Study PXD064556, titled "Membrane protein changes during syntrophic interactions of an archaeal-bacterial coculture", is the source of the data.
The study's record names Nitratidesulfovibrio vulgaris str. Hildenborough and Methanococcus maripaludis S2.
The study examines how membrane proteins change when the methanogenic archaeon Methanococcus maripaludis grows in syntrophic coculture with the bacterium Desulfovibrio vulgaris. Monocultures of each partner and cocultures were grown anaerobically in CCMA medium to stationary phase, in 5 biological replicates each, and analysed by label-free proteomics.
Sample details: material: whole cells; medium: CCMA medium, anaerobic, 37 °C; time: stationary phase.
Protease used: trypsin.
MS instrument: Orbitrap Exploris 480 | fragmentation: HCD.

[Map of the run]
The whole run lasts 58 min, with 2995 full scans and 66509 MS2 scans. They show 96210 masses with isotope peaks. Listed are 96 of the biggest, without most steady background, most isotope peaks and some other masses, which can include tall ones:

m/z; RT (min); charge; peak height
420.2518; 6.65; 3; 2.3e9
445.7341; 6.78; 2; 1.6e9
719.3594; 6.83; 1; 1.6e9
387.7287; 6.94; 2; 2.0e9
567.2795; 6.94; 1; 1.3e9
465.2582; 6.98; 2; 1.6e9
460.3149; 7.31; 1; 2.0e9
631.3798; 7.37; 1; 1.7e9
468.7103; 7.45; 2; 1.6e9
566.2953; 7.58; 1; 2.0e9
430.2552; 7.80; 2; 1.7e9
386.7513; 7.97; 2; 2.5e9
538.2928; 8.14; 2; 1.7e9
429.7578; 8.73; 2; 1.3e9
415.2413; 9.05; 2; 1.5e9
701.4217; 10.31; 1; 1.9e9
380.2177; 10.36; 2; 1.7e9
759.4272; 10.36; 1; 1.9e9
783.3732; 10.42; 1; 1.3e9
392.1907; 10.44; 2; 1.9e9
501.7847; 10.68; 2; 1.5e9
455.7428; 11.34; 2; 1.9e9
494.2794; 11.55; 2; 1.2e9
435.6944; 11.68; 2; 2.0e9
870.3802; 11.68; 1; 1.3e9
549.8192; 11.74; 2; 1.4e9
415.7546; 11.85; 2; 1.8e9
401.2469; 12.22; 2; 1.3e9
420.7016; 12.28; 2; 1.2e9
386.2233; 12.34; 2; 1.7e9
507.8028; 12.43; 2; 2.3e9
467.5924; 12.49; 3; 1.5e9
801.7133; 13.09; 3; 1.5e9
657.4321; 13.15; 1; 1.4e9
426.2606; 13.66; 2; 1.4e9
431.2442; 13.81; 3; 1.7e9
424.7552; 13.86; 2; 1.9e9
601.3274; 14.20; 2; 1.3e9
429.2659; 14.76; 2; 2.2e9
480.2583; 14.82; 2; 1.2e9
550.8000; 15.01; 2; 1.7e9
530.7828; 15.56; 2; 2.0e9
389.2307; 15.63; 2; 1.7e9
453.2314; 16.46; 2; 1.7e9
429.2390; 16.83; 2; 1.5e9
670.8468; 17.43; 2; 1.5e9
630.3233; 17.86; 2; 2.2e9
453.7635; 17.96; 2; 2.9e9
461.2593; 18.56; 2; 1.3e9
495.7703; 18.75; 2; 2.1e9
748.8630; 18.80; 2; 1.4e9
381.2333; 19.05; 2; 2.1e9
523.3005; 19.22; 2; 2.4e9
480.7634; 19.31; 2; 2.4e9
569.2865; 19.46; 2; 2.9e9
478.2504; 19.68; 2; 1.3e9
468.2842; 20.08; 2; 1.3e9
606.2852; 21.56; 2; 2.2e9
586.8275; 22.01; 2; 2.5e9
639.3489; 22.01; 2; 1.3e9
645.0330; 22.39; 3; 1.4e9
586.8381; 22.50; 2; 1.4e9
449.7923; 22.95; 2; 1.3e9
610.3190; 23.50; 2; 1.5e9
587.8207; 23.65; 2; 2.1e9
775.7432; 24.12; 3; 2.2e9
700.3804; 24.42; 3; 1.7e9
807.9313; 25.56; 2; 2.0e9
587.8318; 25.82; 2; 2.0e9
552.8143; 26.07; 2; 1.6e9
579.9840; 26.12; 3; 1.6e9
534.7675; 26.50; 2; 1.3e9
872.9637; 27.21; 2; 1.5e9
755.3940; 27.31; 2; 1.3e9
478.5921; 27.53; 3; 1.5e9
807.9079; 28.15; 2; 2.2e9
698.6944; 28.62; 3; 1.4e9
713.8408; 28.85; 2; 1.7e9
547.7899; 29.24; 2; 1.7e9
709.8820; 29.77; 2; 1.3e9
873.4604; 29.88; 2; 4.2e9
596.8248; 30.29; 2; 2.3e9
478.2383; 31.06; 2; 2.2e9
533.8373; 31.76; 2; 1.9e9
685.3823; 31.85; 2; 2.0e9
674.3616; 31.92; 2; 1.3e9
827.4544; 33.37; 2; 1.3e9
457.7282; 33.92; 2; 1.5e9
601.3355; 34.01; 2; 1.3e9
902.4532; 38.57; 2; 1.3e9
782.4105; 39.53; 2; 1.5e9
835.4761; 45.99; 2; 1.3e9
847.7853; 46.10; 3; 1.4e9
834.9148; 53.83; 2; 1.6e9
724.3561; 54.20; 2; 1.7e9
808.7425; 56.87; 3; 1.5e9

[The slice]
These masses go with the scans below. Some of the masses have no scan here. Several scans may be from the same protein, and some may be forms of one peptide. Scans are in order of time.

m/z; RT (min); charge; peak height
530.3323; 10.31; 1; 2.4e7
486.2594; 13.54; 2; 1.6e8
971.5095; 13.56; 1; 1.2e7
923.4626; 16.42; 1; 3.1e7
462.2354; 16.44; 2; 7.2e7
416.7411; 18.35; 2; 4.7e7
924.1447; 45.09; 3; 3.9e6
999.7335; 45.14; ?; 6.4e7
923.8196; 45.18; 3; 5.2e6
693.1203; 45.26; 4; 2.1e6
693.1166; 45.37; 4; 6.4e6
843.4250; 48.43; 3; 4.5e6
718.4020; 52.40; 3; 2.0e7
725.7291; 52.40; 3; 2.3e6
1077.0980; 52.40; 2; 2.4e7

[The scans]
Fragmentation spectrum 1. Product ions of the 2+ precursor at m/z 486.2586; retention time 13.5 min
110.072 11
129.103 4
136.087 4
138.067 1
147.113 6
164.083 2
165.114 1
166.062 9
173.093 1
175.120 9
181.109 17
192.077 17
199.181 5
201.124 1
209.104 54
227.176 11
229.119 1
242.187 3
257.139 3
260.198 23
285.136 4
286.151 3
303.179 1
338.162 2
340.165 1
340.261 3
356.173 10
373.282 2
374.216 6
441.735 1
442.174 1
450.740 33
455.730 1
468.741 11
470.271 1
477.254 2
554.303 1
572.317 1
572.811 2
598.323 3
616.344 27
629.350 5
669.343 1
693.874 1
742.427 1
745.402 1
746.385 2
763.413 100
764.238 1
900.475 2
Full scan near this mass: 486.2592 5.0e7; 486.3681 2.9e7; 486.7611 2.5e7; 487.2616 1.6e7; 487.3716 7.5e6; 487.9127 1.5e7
Peak assignments: {"y1 +R": 175.120, "y2 +Q": 303.179, "y3 +A": 374.216, "y5 +EL": 616.344, "y6 +F": 763.413, "y7 +H": 900.475, "y7 2+": 450.740, "b2 +AH": 209.104, "b3 +F": 356.173, "b6 +ELA": 669.343, "y2-NH3": 286.151, "y4-NH3": 470.271, "y6-H2O": 745.402, "y6-NH3": 746.385, "y7-H2O 2+": 441.735, "b3-H2O": 338.162, "a2": 181.109, "precursor-H2O 2+": 477.254, "internal HF-CO": 257.139, "internal HF": 285.136, "imm(H)": 110.072}
Shortlist:
* AHFELAQR - 99%
From: Ferredoxin, 4Fe-4S, putative (DVU_0264, Q72FF0, Nitratidesulfovibrio vulgaris)

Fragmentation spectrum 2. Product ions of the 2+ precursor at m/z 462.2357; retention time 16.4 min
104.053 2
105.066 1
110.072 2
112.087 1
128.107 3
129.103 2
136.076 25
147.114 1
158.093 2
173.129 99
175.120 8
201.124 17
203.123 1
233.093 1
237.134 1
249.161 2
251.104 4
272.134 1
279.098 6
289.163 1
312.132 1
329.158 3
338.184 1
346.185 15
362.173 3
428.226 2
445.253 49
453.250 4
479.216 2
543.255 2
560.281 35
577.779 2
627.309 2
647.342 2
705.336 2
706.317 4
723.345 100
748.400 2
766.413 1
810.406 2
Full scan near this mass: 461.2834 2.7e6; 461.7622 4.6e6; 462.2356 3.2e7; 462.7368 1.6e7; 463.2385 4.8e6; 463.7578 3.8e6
Peak assignments: {"y1 +R": 175.120, "y2 +N": 289.163, "y3 +G": 346.185, "y4 +V": 445.253, "y5 +D": 560.281, "y6 +Y": 723.345, "y6 2+": 362.173, "b2 +SI": 201.124, "b4 +YD": 479.216, "y1-NH3": 158.093, "y2-NH3": 272.134, "y3-NH3": 329.158, "y4-NH3": 428.226, "y5-NH3": 543.255, "y6-H2O": 705.336, "y6-NH3": 706.317, "a2": 173.129, "internal YD-CO": 251.104, "internal YD": 279.098, "imm(R-NH3)": 112.087, "imm(Y)": 136.076}
Shortlist:
* SIYDVGNR - 99%
From: Ferredoxin, 4Fe-4S, putative (DVU_0264, Q72FF0, Nitratidesulfovibrio vulgaris)

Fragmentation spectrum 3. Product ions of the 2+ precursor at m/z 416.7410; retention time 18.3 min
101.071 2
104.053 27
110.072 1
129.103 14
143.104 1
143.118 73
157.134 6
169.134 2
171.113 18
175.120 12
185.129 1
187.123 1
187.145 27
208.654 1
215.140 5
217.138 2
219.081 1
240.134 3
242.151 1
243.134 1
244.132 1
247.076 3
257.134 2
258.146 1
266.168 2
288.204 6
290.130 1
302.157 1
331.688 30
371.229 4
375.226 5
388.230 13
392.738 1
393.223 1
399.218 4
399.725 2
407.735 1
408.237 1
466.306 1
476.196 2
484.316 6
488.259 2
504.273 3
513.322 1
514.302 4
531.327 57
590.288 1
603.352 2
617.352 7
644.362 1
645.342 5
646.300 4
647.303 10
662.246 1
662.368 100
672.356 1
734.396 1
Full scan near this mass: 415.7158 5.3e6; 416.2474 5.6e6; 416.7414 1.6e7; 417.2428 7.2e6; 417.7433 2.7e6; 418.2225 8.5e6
Peak assignments: {"y1 +R": 175.120, "y2 +L": 288.204, "y4 +DK": 531.327, "y4 2+": 266.168, "y5 +M": 662.368, "y5 2+": 331.688, "y6 2+ +L": 388.230, "b2 +GL": 171.113, "b3 +M": 302.157, "y4-H2O": 513.322, "y4-NH3": 514.302, "y5-H2O": 644.362, "y5-NH3": 645.342, "a2": 143.118, "precursor-H2O 2+": 407.735, "internal MD-CO": 219.081, "internal DK": 244.132, "internal MD": 247.076, "internal LMDK": 488.259, "imm(M)": 104.053}
Shortlist:
* GLMDKLR - 95%
From: Ferredoxin, 4Fe-4S, putative (DVU_0264, Q72FF0, Nitratidesulfovibrio vulgaris)

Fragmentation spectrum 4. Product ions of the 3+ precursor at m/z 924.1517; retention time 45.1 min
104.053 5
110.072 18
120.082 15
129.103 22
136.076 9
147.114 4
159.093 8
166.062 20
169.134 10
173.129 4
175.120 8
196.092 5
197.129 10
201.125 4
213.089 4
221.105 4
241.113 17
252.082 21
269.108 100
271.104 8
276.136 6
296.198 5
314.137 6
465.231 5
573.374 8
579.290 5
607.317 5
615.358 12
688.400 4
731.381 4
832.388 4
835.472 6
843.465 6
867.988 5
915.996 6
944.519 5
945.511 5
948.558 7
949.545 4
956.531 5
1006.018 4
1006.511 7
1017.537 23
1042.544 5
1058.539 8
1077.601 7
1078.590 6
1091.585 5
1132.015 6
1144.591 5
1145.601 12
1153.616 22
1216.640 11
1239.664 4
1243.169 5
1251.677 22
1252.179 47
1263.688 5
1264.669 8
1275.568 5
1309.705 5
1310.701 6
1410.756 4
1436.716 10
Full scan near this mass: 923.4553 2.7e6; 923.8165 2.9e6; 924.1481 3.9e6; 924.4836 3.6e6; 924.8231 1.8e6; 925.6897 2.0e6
Peak assignments: nothing assigned
Shortlist: unknown

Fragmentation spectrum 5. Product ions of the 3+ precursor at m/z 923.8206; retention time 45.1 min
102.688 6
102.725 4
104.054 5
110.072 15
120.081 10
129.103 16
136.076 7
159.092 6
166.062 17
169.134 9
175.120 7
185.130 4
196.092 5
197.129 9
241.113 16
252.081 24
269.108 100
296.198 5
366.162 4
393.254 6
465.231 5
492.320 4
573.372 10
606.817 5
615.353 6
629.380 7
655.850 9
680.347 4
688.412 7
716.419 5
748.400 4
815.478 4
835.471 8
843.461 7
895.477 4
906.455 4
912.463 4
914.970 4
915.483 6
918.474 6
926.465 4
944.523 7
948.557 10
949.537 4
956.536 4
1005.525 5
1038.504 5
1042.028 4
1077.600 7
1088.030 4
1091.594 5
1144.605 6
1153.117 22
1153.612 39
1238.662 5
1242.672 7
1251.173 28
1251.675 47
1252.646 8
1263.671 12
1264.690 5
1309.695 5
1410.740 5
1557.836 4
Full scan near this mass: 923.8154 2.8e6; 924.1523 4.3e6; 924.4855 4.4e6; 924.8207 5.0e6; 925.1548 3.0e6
Peak assignments: {"y5": 573.372, "y6 +D": 688.412, "y7 +F": 835.471, "y8 +L": 948.557, "y9 +E": 1077.600, "y10 +W": 1263.671, "y11 +F": 1410.740, "y12 +F": 1557.836, "y16 2+": 1005.525, "y19 2+ +PVV": 1153.117, "y21 2+ +PV": 1251.173, "b2 +MH": 269.108, "b3 +P": 366.162, "b4 +V": 465.231, "b11 2+": 606.817, "b12 2+ +F": 680.347, "y1-H2O": 129.103, "y19-NH3 2+": 1144.605, "y21-NH3 2+": 1242.672, "a2": 241.113, "internal PV-CO": 169.134, "internal PV": 197.129, "internal VPV": 296.198, "internal PVPV": 393.254, "internal PVPVV": 492.320, "internal PVPVVH": 629.380, "imm(M)": 104.054, "imm(H)": 110.072, "imm(F)": 120.081, "imm(W)": 159.092, "y19 2+ isotope": 1153.612, "y21 2+ isotope": 1251.675}
Shortlist:
* MHPVPVVHSVEFFWELFDQGKIK - 99%
From: Ferredoxin, 4Fe-4S, putative (DVU_0264, Q72FF0, Nitratidesulfovibrio vulgaris)

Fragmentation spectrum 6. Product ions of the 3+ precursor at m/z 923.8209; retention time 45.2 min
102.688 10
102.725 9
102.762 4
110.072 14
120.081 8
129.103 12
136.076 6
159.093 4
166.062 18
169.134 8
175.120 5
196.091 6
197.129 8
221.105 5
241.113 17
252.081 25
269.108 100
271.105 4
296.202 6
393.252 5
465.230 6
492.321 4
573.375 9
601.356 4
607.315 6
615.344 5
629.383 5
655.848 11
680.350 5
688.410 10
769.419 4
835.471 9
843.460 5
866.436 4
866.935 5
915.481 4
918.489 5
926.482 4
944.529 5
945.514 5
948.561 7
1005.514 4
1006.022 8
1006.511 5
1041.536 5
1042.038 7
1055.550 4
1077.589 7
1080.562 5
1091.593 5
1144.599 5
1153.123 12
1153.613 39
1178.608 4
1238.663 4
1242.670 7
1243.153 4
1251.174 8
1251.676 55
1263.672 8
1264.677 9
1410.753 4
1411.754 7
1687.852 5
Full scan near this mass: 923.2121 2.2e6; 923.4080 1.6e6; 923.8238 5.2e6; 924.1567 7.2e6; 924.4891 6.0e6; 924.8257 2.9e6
Same precursor as scan 5 and at about the same time. Recurring here: scan 5's y7, y8, y9, y10, y11, y16 2+, y19 2+ and y21 2+.
Peak assignments: {"y5": 573.375, "y6 +D": 688.410, "y7 +F": 835.471, "y8 +L": 948.561, "y9 +E": 1077.589, "y10 +W": 1263.672, "y11 +F": 1410.753, "y16 2+": 1005.514, "y19 2+ +PVV": 1153.123, "y21 2+ +PV": 1251.174, "b2 +MH": 269.108, "b4 +PV": 465.230, "b12 2+": 680.350, "b17 2+": 1041.536, "y1-H2O": 129.103, "y19-NH3 2+": 1144.599, "y21-NH3 2+": 1242.670, "a2": 241.113, "internal PV-CO": 169.134, "internal PV": 197.129, "internal PVPV": 393.252, "internal PVPVV": 492.321, "internal PVPVVH": 629.383, "imm(H)": 110.072, "imm(F)": 120.081, "imm(W)": 159.093, "y16 2+ isotope": 1006.022, "b17 2+ isotope": 1042.038, "y10 isotope": 1264.677}
Shortlist:
* MHPVPVVHSVEFFWELFDQGKIK - 90%
From: Ferredoxin, 4Fe-4S, putative (DVU_0264, Q72FF0, Nitratidesulfovibrio vulgaris)

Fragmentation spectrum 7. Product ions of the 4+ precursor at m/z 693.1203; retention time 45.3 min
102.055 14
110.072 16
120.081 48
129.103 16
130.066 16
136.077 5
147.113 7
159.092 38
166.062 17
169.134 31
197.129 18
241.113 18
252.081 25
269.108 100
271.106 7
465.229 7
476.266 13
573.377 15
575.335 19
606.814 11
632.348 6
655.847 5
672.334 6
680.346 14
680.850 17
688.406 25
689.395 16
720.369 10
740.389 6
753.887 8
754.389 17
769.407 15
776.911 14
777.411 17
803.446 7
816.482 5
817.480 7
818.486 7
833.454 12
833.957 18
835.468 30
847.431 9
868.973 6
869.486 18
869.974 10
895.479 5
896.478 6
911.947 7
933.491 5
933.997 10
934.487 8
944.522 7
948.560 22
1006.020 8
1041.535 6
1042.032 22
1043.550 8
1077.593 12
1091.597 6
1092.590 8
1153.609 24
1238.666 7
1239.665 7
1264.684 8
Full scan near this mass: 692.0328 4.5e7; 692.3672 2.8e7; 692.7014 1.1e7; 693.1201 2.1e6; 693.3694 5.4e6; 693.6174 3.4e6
The same neutral mass as scan 6, in a different charge state and at about the same time. Shared peaks include that scan's b4, b12 2+, b17 2+, y5, y6, y7, y8 and y9.
Peak assignments: {"y1 +K": 147.113, "y5": 573.377, "y6 +D": 688.406, "y7 +F": 835.468, "y8 +L": 948.560, "y9 +E": 1077.593, "y10 2+ +W": 632.348, "b2 +MH": 269.108, "b4 +PV": 465.229, "b11 2+": 606.814, "b12 2+ +F": 680.346, "b13 2+ +F": 753.887, "b17 2+": 1041.535, "y1-H2O": 129.103, "a2": 241.113, "internal PV-CO": 169.134, "internal PV": 197.129, "imm(E)": 102.055, "imm(H)": 110.072, "imm(F)": 120.081, "imm(W)": 159.092, "b12 2+ isotope": 680.850}
Shortlist:
* MHPVPVVHSVEFFWELFDQGKIK - 90%
From: Ferredoxin, 4Fe-4S, putative (DVU_0264, Q72FF0, Nitratidesulfovibrio vulgaris)

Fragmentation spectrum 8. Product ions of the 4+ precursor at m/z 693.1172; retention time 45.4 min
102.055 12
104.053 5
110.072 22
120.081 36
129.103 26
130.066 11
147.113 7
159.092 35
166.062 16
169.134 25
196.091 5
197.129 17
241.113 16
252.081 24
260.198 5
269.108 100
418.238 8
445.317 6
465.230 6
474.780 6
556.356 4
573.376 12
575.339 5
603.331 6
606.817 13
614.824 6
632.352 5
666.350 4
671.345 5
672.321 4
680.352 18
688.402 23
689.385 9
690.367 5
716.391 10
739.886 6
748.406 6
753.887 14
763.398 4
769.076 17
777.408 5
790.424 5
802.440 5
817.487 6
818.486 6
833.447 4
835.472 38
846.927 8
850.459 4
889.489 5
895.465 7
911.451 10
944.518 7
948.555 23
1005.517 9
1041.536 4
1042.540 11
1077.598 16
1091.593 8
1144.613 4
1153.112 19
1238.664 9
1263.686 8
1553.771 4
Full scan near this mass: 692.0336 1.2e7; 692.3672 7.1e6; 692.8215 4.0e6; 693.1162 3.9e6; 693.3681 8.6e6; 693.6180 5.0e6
The same neutral mass as scan 5, at another charge and at about the same time. Shared peaks include that scan's y5, y6, y7, y8, y9, y10, y16 2+ and y19 2+.
Peak assignments: {"y1 +K": 147.113, "y2 +I": 260.198, "y4 +GK": 445.317, "y5 +Q": 573.376, "y6 +D": 688.402, "y7 +F": 835.472, "y7 2+": 418.238, "y8 +L": 948.555, "y8 2+": 474.780, "y9 +E": 1077.598, "y10 +W": 1263.686, "y16 2+": 1005.517, "y19 2+ +PVV": 1153.112, "y19 3+": 769.076, "b2 +MH": 269.108, "b4 +PV": 465.230, "b11 2+": 606.817, "b12 2+ +F": 680.352, "b13 2+ +F": 753.887, "b14 2+ +W": 846.927, "b15 2+ +E": 911.451, "y1-H2O": 129.103, "b12-H2O 2+": 671.345, "a2": 241.113, "internal PV-CO": 169.134, "internal PV": 197.129, "imm(E)": 102.055, "imm(M)": 104.053, "imm(H)": 110.072, "imm(F)": 120.081, "imm(W)": 159.092}
Shortlist:
* MHPVPVVHSVEFFWELFDQGKIK - 99%
From: Ferredoxin, 4Fe-4S, putative (DVU_0264, Q72FF0, Nitratidesulfovibrio vulgaris)

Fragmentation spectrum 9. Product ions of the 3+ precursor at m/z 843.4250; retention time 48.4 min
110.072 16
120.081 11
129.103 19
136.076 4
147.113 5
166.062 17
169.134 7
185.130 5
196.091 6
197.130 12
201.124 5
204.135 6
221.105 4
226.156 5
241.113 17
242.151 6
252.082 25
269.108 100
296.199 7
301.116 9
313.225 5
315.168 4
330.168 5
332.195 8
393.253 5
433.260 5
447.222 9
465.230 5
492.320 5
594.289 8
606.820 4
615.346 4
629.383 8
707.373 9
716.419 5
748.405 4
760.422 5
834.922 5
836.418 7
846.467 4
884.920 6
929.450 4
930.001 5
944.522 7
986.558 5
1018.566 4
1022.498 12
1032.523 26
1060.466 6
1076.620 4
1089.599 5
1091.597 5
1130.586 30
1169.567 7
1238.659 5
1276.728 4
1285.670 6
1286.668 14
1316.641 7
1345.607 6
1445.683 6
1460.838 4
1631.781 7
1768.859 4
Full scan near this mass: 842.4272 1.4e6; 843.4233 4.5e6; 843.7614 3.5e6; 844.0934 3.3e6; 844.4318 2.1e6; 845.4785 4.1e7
Compared with scan 8, the neutral mass is about 241.19 Da lighter. The peaks in common include that scan's b2, b4, b11 2+ and y1. Moved by the same mass: that scan's y4 to 204.135 (y2 here), y5 to 332.195 (y3 here), y6 to 447.222 (y4 here), y7 to 594.289 (y5 here), y8 to 707.373 (y6 here).
Peak assignments: {"y1 +K": 147.113, "y2 +G": 204.135, "y3 +Q": 332.195, "y4 +D": 447.222, "y5 +F": 594.289, "y6 +L": 707.373, "y7 +E": 836.418, "y8 +W": 1022.498, "y9 +F": 1169.567, "y10 +F": 1316.641, "y11 +E": 1445.683, "y13 +SV": 1631.781, "y14 +H": 1768.859, "y14 2+": 884.920, "y17 2+ +PVV": 1032.523, "y19 2+ +PV": 1130.586, "b2 +MH": 269.108, "b4 +PV": 465.230, "b7 +PVV": 760.422, "b11 2+": 606.820, "y1-H2O": 129.103, "y3-NH3": 315.168, "a2": 241.113, "internal PV-CO": 169.134, "internal PV": 197.130, "internal VPV": 296.199, "internal DQG": 301.116, "internal PVPV": 393.253, "internal PVVH": 433.260, "internal PVPVV": 492.320, "internal PVPVVH": 629.383, "imm(H)": 110.072, "imm(F)": 120.081}
Shortlist:
* MHPVPVVHSVEFFWELFDQGK - 99%
From: Ferredoxin, 4Fe-4S, putative (DVU_0264, Q72FF0, Nitratidesulfovibrio vulgaris)

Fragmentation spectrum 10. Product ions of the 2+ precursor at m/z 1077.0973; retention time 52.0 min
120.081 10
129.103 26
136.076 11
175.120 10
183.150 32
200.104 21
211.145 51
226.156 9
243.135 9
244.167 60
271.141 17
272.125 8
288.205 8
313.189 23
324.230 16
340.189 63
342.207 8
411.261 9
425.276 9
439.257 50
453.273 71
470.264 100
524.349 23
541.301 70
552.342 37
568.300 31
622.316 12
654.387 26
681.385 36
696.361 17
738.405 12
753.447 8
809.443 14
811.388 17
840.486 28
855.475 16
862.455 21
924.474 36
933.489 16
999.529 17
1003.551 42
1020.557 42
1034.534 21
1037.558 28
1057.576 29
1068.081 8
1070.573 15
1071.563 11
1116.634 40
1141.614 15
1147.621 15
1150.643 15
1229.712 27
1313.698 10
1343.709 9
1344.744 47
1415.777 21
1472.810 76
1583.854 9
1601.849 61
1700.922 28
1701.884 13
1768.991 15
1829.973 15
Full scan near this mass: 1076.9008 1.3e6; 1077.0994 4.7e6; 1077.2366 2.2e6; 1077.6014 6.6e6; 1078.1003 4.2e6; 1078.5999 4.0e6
Peak assignments: {"y2 +PK": 244.167, "y4 +PE": 470.264, "y5 +A": 541.301, "y6 +I": 654.387, "y7 +V": 753.447, "y8 +S": 840.486, "y9 +Y": 1003.551, "y10 +L": 1116.634, "y11 +I": 1229.712, "y12 +D": 1344.744, "y13 +A": 1415.777, "y14 +G": 1472.810, "y15 +E": 1601.849, "y16 +V": 1700.922, "y17 +E": 1829.973, "y19 2+ +PL": 1020.557, "b2 +IP": 211.145, "b3 +L": 324.230, "b4 +E": 453.273, "b5 +V": 552.342, "b6 +E": 681.385, "b7 +G": 738.405, "b8 +A": 809.443, "b9 +D": 924.474, "b10 +I": 1037.558, "b11 +L": 1150.643, "b12 +Y": 1313.698, "y1-H2O": 129.103, "y2-H2O": 226.156, "y15-H2O": 1583.854, "a2": 183.150, "a4": 425.276, "a5": 524.349, "precursor-H2O 2+": 1068.081, "internal LE": 243.135, "internal PLE": 340.189, "internal PLEV": 439.257, "internal PLEVE": 568.300, "imm(Y)": 136.076}
Shortlist:
* IPLEVEGADILYSVIAPEPK - 99%
From: Ferredoxin, 4Fe-4S, putative (DVU_0264, Q72FF0, Nitratidesulfovibrio vulgaris)

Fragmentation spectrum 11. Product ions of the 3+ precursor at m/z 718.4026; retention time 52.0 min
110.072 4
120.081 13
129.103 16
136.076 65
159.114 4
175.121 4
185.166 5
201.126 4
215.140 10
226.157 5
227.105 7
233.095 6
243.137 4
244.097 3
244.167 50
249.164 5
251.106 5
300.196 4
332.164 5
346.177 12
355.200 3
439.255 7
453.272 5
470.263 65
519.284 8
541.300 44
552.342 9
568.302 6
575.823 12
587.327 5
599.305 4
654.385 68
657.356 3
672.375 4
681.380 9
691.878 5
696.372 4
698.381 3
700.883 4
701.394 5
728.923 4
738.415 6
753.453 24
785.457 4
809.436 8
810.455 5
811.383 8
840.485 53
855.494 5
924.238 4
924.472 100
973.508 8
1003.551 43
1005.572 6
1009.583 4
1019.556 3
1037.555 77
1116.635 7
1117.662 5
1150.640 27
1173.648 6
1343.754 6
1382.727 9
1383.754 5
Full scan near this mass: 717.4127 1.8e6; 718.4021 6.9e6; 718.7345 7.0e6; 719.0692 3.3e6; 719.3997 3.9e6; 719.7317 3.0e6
The same neutral mass as scan 10, at another charge and at about the same time. The peaks in common include that scan's y2, y4, y5, y6, y7, y8, y9 and y10.
Peak assignments: {"y2 +PK": 244.167, "y4 +PE": 470.263, "y5 +A": 541.300, "y6 +I": 654.385, "y7 +V": 753.453, "y8 +S": 840.485, "y9 +Y": 1003.551, "y10 +L": 1116.635, "b4": 453.272, "b5 +V": 552.342, "b6 +E": 681.380, "b8 +GA": 809.436, "b9 +D": 924.472, "b10 +I": 1037.555, "b11 +L": 1150.640, "y1-H2O": 129.103, "y2-H2O": 226.157, "y3-H2O": 355.200, "b13-H2O": 1382.727, "internal LE-CO": 215.140, "internal PE": 227.105, "internal YS-H2O": 233.095, "internal LE": 243.137, "internal YS": 251.106, "internal PLEV": 439.255, "internal PLEVE": 568.302, "imm(Y)": 136.076}
Shortlist:
* IPLEVEGADILYSVIAPEPK - 99%
From: Ferredoxin, 4Fe-4S, putative (DVU_0264, Q72FF0, Nitratidesulfovibrio vulgaris)

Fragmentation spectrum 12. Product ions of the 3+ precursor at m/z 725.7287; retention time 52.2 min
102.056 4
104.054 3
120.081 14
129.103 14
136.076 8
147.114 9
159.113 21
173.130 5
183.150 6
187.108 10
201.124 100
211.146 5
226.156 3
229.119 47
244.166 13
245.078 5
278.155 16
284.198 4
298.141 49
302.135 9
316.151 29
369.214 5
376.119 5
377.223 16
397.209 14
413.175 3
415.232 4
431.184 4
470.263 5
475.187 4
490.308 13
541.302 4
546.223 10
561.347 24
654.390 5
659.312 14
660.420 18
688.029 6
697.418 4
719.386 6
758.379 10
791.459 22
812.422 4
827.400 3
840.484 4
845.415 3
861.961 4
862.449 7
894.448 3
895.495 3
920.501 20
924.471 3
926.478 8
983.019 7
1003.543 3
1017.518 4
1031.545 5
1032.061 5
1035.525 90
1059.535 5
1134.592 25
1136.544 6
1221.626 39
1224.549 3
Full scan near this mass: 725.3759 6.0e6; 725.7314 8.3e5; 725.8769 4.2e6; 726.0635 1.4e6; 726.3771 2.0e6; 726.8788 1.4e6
Compared with scan 11, this peptide measures about 21.98 Da heavier. Shared peaks include scan 11's y2, y4, y5, y6, y8 and y9. Moved by the same mass: that scan's b10 to 1059.535.
Peak assignments: {"y1 +K": 147.114, "y2 +P": 244.166, "y3 2+ +E": 187.108, "y4 +P": 470.263, "y5 +A": 541.302, "y6 +I": 654.390, "y8 +SV": 840.484, "y9 +Y": 1003.543, "y13 2+": 719.386, "y15 2+ +EG": 812.422, "y16 2+ +V": 861.961, "y17 2+ +E": 926.478, "y18 2+ +L": 983.019, "y19 2+ +P": 1031.545, "y19 3+": 688.029, "b2 +IP": 211.146, "b10": 1059.535, "y1-H2O": 129.103, "y2-H2O": 226.156, "a2": 183.150, "imm(E)": 102.056, "imm(Y)": 136.076}
Shortlist:
* IPLEVEGADILYSVIAPEPK plus a sodium ion in place of a proton (+21.982 Da), site not determined - 75%
From: Ferredoxin, 4Fe-4S, putative (DVU_0264, Q72FF0, Nitratidesulfovibrio vulgaris), if the peptide is right

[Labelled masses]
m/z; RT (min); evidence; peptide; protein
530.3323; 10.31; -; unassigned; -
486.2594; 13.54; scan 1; AHFELAQR; Ferredoxin, 4Fe-4S, putative (Q72FF0)
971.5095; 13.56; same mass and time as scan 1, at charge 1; AHFELAQR; Ferredoxin, 4Fe-4S, putative (Q72FF0)
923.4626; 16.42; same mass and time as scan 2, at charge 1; SIYDVGNR; Ferredoxin, 4Fe-4S, putative (Q72FF0)
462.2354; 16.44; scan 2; SIYDVGNR; Ferredoxin, 4Fe-4S, putative (Q72FF0)
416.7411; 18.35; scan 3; GLMDKLR; Ferredoxin, 4Fe-4S, putative (Q72FF0)
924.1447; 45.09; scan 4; unassigned; -
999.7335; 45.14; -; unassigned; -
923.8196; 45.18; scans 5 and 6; MHPVPVVHSVEFFWELFDQGKIK; Ferredoxin, 4Fe-4S, putative (Q72FF0)
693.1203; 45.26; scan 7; MHPVPVVHSVEFFWELFDQGKIK; Ferredoxin, 4Fe-4S, putative (Q72FF0)
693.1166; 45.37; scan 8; MHPVPVVHSVEFFWELFDQGKIK; Ferredoxin, 4Fe-4S, putative (Q72FF0)
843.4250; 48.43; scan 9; MHPVPVVHSVEFFWELFDQGK; Ferredoxin, 4Fe-4S, putative (Q72FF0)
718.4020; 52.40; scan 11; IPLEVEGADILYSVIAPEPK; Ferredoxin, 4Fe-4S, putative (Q72FF0)
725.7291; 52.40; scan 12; IPLEVEGADILYSVIAPEPK + a sodium ion in place of a proton (+21.982 Da) (site open) (uncertain); Ferredoxin, 4Fe-4S, putative (Q72FF0), if the peptide is right
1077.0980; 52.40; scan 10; IPLEVEGADILYSVIAPEPK; Ferredoxin, 4Fe-4S, putative (Q72FF0)

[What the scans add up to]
- Scans 1, 2, 3, 5, 6, 7, 8, 9, 10 and 11: 6 peptides of Ferredoxin, 4Fe-4S, putative (DVU_0264, Q72FF0, Nitratidesulfovibrio vulgaris). These scans cover residues 184-203, 252-259, 276-283, 289-311 and 333-339 of its 439 residues. Scan 12 may belong here too.